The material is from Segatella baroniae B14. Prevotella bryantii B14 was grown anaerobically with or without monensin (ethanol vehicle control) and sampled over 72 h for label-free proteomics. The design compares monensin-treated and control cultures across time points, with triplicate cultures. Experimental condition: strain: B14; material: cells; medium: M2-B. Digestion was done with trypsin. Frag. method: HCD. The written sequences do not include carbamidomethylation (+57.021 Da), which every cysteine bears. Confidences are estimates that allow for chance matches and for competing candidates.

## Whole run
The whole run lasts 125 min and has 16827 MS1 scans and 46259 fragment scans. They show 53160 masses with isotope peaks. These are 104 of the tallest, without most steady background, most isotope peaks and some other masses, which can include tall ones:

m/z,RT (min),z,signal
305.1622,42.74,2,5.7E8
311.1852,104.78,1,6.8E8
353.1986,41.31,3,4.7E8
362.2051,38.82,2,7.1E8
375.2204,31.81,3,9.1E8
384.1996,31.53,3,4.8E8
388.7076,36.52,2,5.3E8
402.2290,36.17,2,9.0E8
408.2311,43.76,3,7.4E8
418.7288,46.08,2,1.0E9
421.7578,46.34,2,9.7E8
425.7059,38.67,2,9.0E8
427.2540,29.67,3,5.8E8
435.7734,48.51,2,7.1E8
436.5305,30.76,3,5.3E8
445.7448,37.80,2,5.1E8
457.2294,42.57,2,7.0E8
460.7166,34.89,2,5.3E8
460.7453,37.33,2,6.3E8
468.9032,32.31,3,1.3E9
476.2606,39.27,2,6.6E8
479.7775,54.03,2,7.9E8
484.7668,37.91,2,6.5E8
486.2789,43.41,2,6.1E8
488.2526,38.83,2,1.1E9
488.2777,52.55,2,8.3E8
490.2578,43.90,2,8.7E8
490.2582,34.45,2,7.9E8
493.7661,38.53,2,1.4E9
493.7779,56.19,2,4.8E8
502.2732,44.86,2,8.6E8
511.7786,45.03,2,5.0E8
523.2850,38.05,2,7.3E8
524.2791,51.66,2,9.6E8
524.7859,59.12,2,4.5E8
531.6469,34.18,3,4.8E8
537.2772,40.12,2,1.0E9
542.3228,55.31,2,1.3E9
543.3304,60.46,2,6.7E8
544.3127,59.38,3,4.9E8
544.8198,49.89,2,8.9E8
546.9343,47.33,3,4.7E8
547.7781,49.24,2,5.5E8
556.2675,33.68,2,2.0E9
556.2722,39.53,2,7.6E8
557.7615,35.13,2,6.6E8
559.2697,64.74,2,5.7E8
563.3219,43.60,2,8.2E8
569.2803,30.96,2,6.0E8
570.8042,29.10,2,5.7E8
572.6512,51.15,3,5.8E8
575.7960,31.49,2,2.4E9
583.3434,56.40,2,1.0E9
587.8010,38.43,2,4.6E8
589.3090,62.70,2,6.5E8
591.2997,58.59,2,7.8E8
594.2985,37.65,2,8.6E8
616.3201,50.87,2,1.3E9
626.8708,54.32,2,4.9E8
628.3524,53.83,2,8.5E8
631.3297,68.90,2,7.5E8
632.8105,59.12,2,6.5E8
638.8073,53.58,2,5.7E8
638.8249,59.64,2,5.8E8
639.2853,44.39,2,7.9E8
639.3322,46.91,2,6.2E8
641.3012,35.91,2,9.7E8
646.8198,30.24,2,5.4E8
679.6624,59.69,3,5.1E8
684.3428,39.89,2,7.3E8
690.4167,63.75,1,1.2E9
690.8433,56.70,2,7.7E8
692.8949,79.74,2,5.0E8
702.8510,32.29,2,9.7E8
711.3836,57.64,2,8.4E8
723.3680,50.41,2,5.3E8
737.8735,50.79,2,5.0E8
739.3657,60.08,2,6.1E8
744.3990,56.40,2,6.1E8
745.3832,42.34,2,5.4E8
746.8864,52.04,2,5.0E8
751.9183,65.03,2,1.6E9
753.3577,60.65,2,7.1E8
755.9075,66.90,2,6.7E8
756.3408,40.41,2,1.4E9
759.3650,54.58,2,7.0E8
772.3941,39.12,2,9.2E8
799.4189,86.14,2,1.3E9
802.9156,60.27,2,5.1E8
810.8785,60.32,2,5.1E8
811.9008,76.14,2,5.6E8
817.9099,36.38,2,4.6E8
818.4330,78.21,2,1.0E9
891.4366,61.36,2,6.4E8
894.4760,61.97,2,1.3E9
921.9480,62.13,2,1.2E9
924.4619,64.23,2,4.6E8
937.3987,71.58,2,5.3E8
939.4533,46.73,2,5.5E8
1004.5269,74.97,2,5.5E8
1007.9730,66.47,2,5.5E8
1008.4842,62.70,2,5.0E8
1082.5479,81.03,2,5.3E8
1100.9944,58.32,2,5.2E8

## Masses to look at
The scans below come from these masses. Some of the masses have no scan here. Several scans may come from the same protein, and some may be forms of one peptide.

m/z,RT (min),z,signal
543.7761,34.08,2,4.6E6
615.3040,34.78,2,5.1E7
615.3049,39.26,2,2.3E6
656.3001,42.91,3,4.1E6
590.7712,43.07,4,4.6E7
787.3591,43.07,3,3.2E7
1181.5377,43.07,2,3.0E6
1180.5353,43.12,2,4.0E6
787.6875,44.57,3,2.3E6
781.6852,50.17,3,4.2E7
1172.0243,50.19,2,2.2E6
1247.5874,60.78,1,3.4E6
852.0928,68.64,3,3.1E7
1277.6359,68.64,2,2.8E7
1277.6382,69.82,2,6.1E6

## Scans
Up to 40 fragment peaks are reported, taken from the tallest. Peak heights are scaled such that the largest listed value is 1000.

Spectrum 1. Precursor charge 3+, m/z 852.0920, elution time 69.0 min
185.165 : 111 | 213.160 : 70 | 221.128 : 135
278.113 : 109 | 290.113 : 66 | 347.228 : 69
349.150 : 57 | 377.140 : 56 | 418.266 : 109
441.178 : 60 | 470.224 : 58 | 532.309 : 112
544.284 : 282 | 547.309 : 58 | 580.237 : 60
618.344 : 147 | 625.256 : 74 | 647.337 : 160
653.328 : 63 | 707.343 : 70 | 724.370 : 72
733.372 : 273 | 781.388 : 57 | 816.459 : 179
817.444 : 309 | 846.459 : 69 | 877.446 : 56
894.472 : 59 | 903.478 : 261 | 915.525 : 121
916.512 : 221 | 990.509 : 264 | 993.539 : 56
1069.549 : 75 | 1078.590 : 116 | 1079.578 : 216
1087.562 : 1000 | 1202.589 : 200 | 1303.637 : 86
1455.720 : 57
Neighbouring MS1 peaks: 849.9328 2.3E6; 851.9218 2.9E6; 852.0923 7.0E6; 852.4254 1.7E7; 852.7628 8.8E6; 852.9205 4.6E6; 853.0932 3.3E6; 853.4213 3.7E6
Match: LVYNYALGVGNSTDPSGIDAEASIK 99%
From: Uncharacterized protein (PBR_0434, D8DUF4, Segatella baroniae)
Identified fragments:
y3: 347.23
y4: 418.27
y5: 547.31
y6: 618.34
y7: 733.37
y8: 846.46
y9: 903.48
y10: 990.51
y11: 1087.56
y11^2: 544.28
y12: 1202.59
y13: 1303.64
b2: 213.16
b5: 653.33
b6: 724.37
b8: 894.47
b9: 993.54
y11-18: 1069.55
b6-17: 707.34
b8-17: 877.45
a2: 185.17
int. YN: 278.11
int. NYA: 349.15
int. YNY: 441.18
int. PSGID: 470.22
Looks chimeric with: TFDNFYVGINGGVATK (2+), giving y6 532.31, y9 816.46, y10 915.53, y11 1078.59

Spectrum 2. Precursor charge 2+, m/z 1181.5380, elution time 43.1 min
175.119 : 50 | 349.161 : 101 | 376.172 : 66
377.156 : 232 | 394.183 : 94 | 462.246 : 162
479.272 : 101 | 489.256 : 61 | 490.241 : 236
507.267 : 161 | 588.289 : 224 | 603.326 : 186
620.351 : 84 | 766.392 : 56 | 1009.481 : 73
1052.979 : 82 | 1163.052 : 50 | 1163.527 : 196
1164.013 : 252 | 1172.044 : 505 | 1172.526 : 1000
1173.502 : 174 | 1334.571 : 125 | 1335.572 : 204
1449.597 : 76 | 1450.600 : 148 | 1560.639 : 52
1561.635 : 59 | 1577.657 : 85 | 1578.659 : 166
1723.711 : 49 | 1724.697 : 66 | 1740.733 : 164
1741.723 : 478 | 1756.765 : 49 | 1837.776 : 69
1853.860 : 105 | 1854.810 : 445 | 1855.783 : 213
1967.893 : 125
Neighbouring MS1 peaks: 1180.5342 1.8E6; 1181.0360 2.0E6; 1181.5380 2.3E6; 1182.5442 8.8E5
Match: QGAHIIYQDTNNSTNDFHER isolated at M+2 45%; else QGAHIIYQ(+0.98)DTNNSTNDFHER isolated at M+1 25%; else QGAHIIYQDTNNSTN(+0.98)DFHER isolated at M+1 10%; else QGAHIIYQDTN(+0.98)NSTNDFHER isolated at M+1 5%; else something else 15%
From: Uncharacterized protein (PBR_0434, D8DUF4, Segatella baroniae)
Identified fragments, taking the likeliest candidate:
y1: 175.12
y4: 588.29
y11: 1334.57
y12: 1449.60
y13: 1577.66
y14: 1740.73
b4: 394.18
b5: 507.27
b6: 620.35
y13-17: 1560.64
b4-18: 376.17
b4-17: 377.16
b5-18: 489.26
b5-17: 490.24
b6-17: 603.33
b7-17: 766.39
b9-17: 1009.48
a5: 479.27
y11 isotope: 1335.57
y12 isotope: 1450.60
y13-17 isotope: 1561.64
y13 isotope: 1578.66
y14 isotope: 1741.72

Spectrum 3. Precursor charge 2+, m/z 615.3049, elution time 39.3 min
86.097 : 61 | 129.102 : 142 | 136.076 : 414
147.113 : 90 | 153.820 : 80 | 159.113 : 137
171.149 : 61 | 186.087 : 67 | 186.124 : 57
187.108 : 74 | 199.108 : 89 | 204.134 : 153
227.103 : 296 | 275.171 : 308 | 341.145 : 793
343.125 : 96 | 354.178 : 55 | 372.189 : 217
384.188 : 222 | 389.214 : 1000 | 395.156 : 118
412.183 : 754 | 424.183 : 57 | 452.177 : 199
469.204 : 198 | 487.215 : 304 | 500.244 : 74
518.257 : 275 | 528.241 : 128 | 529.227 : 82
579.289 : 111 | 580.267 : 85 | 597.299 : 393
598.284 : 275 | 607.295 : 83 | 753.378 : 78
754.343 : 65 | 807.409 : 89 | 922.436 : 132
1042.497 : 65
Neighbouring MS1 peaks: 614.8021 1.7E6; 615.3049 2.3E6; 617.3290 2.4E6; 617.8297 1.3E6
Match: EATEALPENAGK 90%
From: Uncharacterized protein (PBR_0434, D8DUF4, Segatella baroniae)
Identified fragments:
y1: 147.11
y2: 204.13
y3: 275.17
y4: 389.21
y5: 518.26
y1-18: 129.10
y2-18: 186.12
y2-17: 187.11
y4-17: 372.19
y5-18: 500.24
y6-17: 598.28
int. PEN: 341.15
int. PENA: 412.18
int. PENAG: 469.20
imm(L/I): 86.10

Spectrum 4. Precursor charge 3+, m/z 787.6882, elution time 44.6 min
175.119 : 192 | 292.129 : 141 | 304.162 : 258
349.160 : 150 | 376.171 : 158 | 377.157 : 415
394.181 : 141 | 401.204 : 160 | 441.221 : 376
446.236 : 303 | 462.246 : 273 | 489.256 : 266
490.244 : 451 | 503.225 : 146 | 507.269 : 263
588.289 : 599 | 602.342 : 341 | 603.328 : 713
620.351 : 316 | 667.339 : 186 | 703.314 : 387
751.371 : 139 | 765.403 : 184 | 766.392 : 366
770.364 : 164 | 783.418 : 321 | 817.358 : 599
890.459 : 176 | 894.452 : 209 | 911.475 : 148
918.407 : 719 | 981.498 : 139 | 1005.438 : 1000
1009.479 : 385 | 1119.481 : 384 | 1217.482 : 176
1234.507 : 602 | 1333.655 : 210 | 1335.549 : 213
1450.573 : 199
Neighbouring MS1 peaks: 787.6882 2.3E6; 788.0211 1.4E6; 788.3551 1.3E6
Match: QGAHIIYQDTN(+0.98)NSTNDFHER 90%; else QGAHIIYQDTNN(+0.98)STNDFHER 10%
From: Uncharacterized protein (PBR_0434, D8DUF4, Segatella baroniae)
Identified fragments, taking the likeliest candidate:
y1: 175.12
y2: 304.16
y3: 441.22
y4: 588.29
y5: 703.31
y6: 817.36
y7: 918.41
y8: 1005.44
y8^2: 503.23
y9: 1119.48
y10: 1234.51
y11: 1335.55
y12: 1450.57
b4: 394.18
b5: 507.27
b6: 620.35
b7: 783.42
b8: 911.48
y10-17: 1217.48
b4-18: 376.17
b4-17: 377.16
b5-18: 489.26
b5-17: 490.24
b6-18: 602.34
b6-17: 603.33
b7-18: 765.40
b7-17: 766.39
b8-17: 894.45
b9-17: 1009.48
int. YQ: 292.13

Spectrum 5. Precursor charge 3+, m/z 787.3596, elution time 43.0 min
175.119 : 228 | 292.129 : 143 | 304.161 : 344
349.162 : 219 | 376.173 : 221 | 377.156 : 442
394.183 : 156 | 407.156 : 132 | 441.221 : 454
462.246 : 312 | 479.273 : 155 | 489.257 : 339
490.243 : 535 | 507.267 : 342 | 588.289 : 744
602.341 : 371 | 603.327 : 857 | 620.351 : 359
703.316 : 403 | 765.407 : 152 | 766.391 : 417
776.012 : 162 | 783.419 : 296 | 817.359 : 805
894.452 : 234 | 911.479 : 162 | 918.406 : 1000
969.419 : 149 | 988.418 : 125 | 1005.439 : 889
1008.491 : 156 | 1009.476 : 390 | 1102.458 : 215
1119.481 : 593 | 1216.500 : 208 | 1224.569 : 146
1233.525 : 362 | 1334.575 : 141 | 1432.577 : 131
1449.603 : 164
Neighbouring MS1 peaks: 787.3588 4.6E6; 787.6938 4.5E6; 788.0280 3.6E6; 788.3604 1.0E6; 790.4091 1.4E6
Compared with scan 4, the neutral mass is about 0.99 Da lighter. The peaks in common include scan 4's y2, y3, y4, y5, y6, y7, y8 and y9. Moved by the same mass: that scan's y10 to 1233.53, y11 to 1334.58, y12 to 1449.60.
Match: QGAHIIYQDTNNSTNDFHER 99%
From: Uncharacterized protein (PBR_0434, D8DUF4, Segatella baroniae)
Identified fragments:
y1: 175.12
y2: 304.16
y3: 441.22
y4: 588.29
y5: 703.32
y6: 817.36
y7: 918.41
y8: 1005.44
y9: 1119.48
y10: 1233.53
y11: 1334.58
y12: 1449.60
b4: 394.18
b5: 507.27
b6: 620.35
b7: 783.42
b8: 911.48
y8-17: 988.42
y9-17: 1102.46
y10-17: 1216.50
y12-17: 1432.58
b4-18: 376.17
b4-17: 377.16
b5-18: 489.26
b5-17: 490.24
b6-18: 602.34
b6-17: 603.33
b7-18: 765.41
b7-17: 766.39
b8-17: 894.45
b9-18: 1008.49
b9-17: 1009.48
b11-17: 1224.57
a5: 479.27
int. YQ: 292.13
int. YQD: 407.16

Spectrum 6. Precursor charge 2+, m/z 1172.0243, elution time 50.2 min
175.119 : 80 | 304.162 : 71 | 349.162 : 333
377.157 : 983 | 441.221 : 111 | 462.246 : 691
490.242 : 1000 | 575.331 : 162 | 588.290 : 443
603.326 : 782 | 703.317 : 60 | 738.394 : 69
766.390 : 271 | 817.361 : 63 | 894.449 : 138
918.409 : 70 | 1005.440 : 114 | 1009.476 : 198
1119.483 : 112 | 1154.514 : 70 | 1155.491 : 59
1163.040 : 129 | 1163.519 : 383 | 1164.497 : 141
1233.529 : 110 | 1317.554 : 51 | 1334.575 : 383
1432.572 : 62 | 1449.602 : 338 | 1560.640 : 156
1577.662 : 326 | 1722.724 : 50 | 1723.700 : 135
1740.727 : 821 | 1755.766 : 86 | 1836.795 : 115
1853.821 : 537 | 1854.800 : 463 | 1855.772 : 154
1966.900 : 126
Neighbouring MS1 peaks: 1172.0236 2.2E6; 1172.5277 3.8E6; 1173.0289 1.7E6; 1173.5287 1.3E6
Against scan 5, the neutral mass is about 17.02 Da lighter. Recurring here: that scan's y5, y6, y7, y8, y9, y10, y11 and y12. Moved by the same mass: scan 5's b4 to 377.16, b5 to 490.24, b6 to 603.33, b7 to 766.39, b8 to 894.45.
Match: (-17.03)-QGAHIIYQDTNNSTNDFHER 99%
From: Uncharacterized protein (PBR_0434, D8DUF4, Segatella baroniae)
Identified fragments:
y1: 175.12
y2: 304.16
y3: 441.22
y4: 588.29
y5: 703.32
y6: 817.36
y7: 918.41
y8: 1005.44
y9: 1119.48
y10: 1233.53
y11: 1334.58
y12: 1449.60
y13: 1577.66
y14: 1740.73
y15: 1853.82
y16: 1966.90
b4: 377.16
b5: 490.24
b6: 603.33
b7: 766.39
b8: 894.45
b9: 1009.48
b16: 1755.77
y11-17: 1317.55
y12-17: 1432.57
y13-17: 1560.64
y14-18: 1722.72
y14-17: 1723.70
y15-17: 1836.80
a4: 349.16
a5: 462.25
a6: 575.33
a7: 738.39
p-17^2: 1163.52

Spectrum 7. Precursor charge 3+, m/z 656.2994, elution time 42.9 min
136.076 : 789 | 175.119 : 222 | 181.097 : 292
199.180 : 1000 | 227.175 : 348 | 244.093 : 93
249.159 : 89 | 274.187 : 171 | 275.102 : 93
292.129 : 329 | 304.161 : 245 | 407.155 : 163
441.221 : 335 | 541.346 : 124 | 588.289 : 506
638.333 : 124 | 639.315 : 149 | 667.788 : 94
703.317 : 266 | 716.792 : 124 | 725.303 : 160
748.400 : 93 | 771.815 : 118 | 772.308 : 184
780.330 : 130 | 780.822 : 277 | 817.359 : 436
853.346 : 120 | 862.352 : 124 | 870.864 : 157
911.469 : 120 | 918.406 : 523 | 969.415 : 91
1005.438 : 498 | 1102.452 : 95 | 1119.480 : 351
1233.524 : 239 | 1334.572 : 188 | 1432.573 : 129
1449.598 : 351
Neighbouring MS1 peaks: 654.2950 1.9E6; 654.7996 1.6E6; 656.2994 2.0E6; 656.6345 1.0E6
Relative to scan 5, this peptide measures about 393.18 Da lighter. Recurring here: that scan's y5, y6, y7, y8, y9, y10, y11 and y12. Moved by the same mass: that scan's b6 to 227.18 (b2 here).
Match: IIYQDTNNSTNDFHER 99%
From: Uncharacterized protein (PBR_0434, D8DUF4, Segatella baroniae)
Identified fragments:
y1: 175.12
y2: 304.16
y3: 441.22
y4: 588.29
y5: 703.32
y6: 817.36
y7: 918.41
y8: 1005.44
y9: 1119.48
y10: 1233.52
y11: 1334.57
y11^2: 667.79
y12: 1449.60
y12^2: 725.30
y14^2: 870.86
b2: 227.18
y9-17: 1102.45
y12-17: 1432.57
y12-17^2: 716.79
y13-18^2: 780.33
y13-17^2: 780.82
y14-17^2: 862.35
a2: 199.18
int. QD: 244.09
int. YQ: 292.13
int. YQD: 407.16
imm(Y): 136.08

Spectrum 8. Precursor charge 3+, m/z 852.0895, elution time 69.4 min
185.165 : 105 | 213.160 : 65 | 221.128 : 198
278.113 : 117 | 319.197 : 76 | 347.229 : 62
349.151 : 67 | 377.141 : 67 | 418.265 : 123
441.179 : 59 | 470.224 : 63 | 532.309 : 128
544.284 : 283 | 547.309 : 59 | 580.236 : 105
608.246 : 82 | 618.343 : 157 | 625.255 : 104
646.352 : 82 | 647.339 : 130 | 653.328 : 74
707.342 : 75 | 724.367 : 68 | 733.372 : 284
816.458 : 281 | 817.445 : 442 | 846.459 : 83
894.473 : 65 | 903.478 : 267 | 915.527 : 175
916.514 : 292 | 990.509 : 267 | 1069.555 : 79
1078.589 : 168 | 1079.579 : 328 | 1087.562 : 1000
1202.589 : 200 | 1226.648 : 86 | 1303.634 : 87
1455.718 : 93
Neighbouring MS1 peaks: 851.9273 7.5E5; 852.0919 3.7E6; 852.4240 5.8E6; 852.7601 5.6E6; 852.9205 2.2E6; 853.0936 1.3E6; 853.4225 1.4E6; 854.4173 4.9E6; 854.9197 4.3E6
The same precursor as scan 1 and at about the same time. Shared peaks include scan 1's y7, y8, y9, y10, y11, y11^2, y12 and y13.
Match: LVYNYALGVGNSTDPSGIDAEASIK 99%
From: Uncharacterized protein (PBR_0434, D8DUF4, Segatella baroniae)
Identified fragments:
y3: 347.23
y4: 418.27
y5: 547.31
y6: 618.34
y7: 733.37
y8: 846.46
y9: 903.48
y10: 990.51
y11: 1087.56
y11^2: 544.28
y12: 1202.59
y13: 1303.63
b2: 213.16
b5: 653.33
b6: 724.37
b8: 894.47
y11-18: 1069.56
b6-17: 707.34
a2: 185.17
int. YN: 278.11
int. NYA: 349.15
int. YNY: 441.18
int. PSGID: 470.22
Looks chimeric with: TFDNFYVGINGGVATK (2+), giving y3 319.20, y6 532.31, y7 646.35, y9 816.46, y10 915.53, y11 1078.59

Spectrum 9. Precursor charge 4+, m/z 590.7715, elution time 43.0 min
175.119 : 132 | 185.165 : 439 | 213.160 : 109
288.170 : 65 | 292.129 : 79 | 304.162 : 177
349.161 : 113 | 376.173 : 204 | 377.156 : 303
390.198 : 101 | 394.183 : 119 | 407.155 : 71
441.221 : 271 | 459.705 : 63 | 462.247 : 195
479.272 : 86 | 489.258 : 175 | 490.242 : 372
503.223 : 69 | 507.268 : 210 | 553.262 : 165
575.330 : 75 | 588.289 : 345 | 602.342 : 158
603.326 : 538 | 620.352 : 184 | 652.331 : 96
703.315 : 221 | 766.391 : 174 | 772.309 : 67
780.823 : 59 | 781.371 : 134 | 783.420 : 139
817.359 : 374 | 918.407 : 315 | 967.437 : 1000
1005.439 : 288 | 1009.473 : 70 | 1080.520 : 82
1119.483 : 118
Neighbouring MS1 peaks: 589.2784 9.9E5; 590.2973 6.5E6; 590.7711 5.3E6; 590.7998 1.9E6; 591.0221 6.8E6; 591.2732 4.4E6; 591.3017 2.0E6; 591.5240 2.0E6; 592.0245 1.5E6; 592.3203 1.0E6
Same neutral mass as scan 5, at another charge and at about the same time. Shared peaks include that scan's y2, y3, y4, y5, y6, y7, y8 and y9.
Match: QGAHIIYQDTNNSTNDFHER 99%
From: Uncharacterized protein (PBR_0434, D8DUF4, Segatella baroniae)
Identified fragments:
y1: 175.12
y2: 304.16
y3: 441.22
y4: 588.29
y5: 703.32
y6: 817.36
y7: 918.41
y7^2: 459.71
y8: 1005.44
y8^2: 503.22
y9: 1119.48
b4: 394.18
b5: 507.27
b6: 620.35
b7: 783.42
y13-17^2: 780.82
b4-18: 376.17
b4-17: 377.16
b5-18: 489.26
b5-17: 490.24
b6-18: 602.34
b6-17: 603.33
b7-17: 766.39
b9-17: 1009.47
a5: 479.27
int. YQ: 292.13
int. YQD: 407.16
Looks chimeric with: VIGEEVYNEK (2+), giving b2 213.16, y3 390.20, y4 553.26, y5 652.33, y6 781.37, y8 967.44, y9 1080.52

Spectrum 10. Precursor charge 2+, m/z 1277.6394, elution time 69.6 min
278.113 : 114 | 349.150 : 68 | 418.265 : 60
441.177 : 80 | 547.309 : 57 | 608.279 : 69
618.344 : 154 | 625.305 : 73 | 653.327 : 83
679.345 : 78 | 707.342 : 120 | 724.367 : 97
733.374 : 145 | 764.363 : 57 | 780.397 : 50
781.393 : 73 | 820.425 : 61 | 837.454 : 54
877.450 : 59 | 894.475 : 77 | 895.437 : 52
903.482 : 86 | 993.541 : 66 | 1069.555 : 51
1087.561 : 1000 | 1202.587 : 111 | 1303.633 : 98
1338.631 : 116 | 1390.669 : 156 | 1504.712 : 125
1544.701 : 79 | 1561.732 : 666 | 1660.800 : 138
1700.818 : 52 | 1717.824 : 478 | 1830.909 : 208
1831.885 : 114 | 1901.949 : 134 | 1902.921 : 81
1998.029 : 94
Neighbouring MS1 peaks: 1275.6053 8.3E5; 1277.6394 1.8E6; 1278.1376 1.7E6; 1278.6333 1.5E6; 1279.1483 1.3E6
The same neutral mass as scan 1, at another charge. Recurring here: that scan's y4, y5, y6, y7, y9, y11, y12 and y13.
Match: LVYNYALGVGNSTDPSGIDAEASIK 99%
From: Uncharacterized protein (PBR_0434, D8DUF4, Segatella baroniae)
Identified fragments:
y4: 418.27
y5: 547.31
y6: 618.34
y7: 733.37
y9: 903.48
y11: 1087.56
y12: 1202.59
y13: 1303.63
y14: 1390.67
y15: 1504.71
y16: 1561.73
y17: 1660.80
y18: 1717.82
y19: 1830.91
y20: 1901.95
b5: 653.33
b6: 724.37
b7: 837.45
b8: 894.48
b9: 993.54
y11-18: 1069.56
y16-17: 1544.70
y18-17: 1700.82
b6-17: 707.34
b7-17: 820.43
b8-17: 877.45
int. YN: 278.11
int. NYA: 349.15
int. YNY: 441.18

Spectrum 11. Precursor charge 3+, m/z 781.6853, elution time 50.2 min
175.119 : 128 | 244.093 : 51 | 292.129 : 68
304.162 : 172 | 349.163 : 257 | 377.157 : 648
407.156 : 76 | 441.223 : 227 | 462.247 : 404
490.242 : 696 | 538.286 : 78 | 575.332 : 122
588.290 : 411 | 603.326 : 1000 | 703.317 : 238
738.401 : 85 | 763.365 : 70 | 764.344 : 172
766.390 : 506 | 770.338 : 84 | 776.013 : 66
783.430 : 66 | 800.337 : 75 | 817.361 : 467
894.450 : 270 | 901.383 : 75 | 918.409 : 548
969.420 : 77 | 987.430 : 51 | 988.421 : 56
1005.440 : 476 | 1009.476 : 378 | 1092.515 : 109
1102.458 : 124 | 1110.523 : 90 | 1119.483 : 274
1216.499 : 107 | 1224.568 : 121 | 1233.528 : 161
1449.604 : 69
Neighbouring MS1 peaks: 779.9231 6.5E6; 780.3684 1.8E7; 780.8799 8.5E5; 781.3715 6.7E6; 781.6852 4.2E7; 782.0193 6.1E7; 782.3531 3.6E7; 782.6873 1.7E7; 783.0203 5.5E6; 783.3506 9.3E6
Same neutral mass as scan 6, in a different charge state and at about the same time. Recurring here: scan 6's y4, y5, y6, y7, y8, y9, y10 and y12.
Match: (-17.03)-QGAHIIYQDTNNSTNDFHER 99%
From: Uncharacterized protein (PBR_0434, D8DUF4, Segatella baroniae)
Identified fragments:
y1: 175.12
y2: 304.16
y3: 441.22
y4: 588.29
y5: 703.32
y6: 817.36
y7: 918.41
y8: 1005.44
y9: 1119.48
y10: 1233.53
y12: 1449.60
b4: 377.16
b5: 490.24
b6: 603.33
b7: 766.39
b8: 894.45
b9: 1009.48
b10: 1110.52
b11: 1224.57
y6-17: 800.34
y7-17: 901.38
y8-18: 987.43
y8-17: 988.42
y9-17: 1102.46
y10-17: 1216.50
b10-18: 1092.52
a4: 349.16
a5: 462.25
a6: 575.33
p-17^3: 776.01
int. QD: 244.09
int. YQ: 292.13
int. YQD: 407.16

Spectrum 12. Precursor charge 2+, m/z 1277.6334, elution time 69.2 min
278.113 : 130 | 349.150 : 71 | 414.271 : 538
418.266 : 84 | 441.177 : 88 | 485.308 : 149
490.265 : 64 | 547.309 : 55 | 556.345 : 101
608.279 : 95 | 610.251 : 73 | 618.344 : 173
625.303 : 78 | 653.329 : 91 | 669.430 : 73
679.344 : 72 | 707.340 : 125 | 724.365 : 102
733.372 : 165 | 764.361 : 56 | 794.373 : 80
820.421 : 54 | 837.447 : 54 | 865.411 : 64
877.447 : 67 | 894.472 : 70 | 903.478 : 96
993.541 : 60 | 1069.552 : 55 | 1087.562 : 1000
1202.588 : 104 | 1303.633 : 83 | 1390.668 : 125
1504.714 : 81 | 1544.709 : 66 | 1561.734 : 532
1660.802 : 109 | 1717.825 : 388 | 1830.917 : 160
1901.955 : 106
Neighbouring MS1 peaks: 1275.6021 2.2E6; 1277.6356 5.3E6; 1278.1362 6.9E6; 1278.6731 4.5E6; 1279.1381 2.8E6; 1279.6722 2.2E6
The same neutral mass as scan 1, at another charge and at about the same time. The peaks in common include that scan's y4, y5, y6, y7, y9, y11, y12 and y13.
Match: LVYNYALGVGNSTDPSGIDAEASIK 99%
From: Uncharacterized protein (PBR_0434, D8DUF4, Segatella baroniae)
Identified fragments:
y4: 418.27
y5: 547.31
y6: 618.34
y7: 733.37
y9: 903.48
y11: 1087.56
y12: 1202.59
y13: 1303.63
y14: 1390.67
y15: 1504.71
y16: 1561.73
y17: 1660.80
y18: 1717.83
y19: 1830.92
y20: 1901.96
b4: 490.27
b5: 653.33
b6: 724.37
b7: 837.45
b8: 894.47
b9: 993.54
y11-18: 1069.55
y16-17: 1544.71
b6-17: 707.34
b7-17: 820.42
b8-17: 877.45
int. YN: 278.11
int. NYA: 349.15
int. YNY: 441.18

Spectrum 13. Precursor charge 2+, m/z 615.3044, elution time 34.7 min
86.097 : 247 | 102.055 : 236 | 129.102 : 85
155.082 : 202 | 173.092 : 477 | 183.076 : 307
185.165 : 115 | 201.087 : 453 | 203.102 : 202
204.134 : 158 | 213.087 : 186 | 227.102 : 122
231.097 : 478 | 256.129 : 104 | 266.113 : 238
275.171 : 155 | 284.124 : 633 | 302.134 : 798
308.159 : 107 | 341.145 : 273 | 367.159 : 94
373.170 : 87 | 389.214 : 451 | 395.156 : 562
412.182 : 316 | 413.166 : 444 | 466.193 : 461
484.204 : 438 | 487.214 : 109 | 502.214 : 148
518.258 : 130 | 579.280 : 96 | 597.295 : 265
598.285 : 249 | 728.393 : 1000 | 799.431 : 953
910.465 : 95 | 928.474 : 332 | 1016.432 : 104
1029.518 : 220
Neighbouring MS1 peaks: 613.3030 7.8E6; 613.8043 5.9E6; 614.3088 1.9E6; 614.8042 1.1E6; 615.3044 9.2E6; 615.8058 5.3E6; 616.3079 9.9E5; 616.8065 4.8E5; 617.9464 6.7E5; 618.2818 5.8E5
Same precursor as scan 3, but 5 min earlier. Recurring here: scan 3's y2, y3, y4 and y5.
Match: EATEALPENAGK 99%
From: Uncharacterized protein (PBR_0434, D8DUF4, Segatella baroniae)
Identified fragments:
y2: 204.13
y3: 275.17
y4: 389.21
y5: 518.26
y6^2: 308.16
y7: 728.39
y8: 799.43
y9: 928.47
y10: 1029.52
b2: 201.09
b3: 302.13
b5: 502.21
y1-18: 129.10
y6-17: 598.29
y9-18: 910.47
b2-18: 183.08
b3-18: 284.12
b4-18: 413.17
b5-18: 484.20
a1: 102.06
a2: 173.09
int. TE-28: 203.10
int. TE-18: 213.09
int. PE: 227.10
int. TE: 231.10
int. PEN: 341.15
int. ATEA: 373.17
int. PENA: 412.18
imm(L/I): 86.10

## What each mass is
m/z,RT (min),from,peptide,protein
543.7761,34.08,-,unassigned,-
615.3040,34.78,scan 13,EATEALPENAGK,Uncharacterized protein (D8DUF4)
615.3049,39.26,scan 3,EATEALPENAGK,Uncharacterized protein (D8DUF4)
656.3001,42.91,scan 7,IIYQDTNNSTNDFHER,Uncharacterized protein (D8DUF4)
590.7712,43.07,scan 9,QGAHIIYQDTNNSTNDFHER,Uncharacterized protein (D8DUF4)
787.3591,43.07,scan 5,QGAHIIYQDTNNSTNDFHER,Uncharacterized protein (D8DUF4)
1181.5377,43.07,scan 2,QGAHIIYQDTNNSTNDFHER isolated at M+2 (uncertain),Uncharacterized protein (D8DUF4)
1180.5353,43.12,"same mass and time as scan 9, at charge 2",QGAHIIYQDTNNSTNDFHER,Uncharacterized protein (D8DUF4)
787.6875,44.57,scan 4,QGAHIIYQDTN(+0.98)NSTNDFHER (site uncertain),Uncharacterized protein (D8DUF4)
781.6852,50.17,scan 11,(-17.03)-QGAHIIYQDTNNSTNDFHER,Uncharacterized protein (D8DUF4)
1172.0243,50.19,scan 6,(-17.03)-QGAHIIYQDTNNSTNDFHER,Uncharacterized protein (D8DUF4)
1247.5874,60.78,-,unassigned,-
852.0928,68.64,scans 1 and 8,LVYNYALGVGNSTDPSGIDAEASIK,Uncharacterized protein (D8DUF4)
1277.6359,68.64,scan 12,LVYNYALGVGNSTDPSGIDAEASIK,Uncharacterized protein (D8DUF4)
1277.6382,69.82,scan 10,LVYNYALGVGNSTDPSGIDAEASIK,Uncharacterized protein (D8DUF4)

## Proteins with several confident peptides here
- Scans 1, 2, 3, 4, 5, 6, 7, 8, 9, 10, 11, 12 and 13: 4 peptides of Uncharacterized protein (PBR_0434, D8DUF4, Segatella baroniae). These scans cover residues 311-367 of its 375 residues.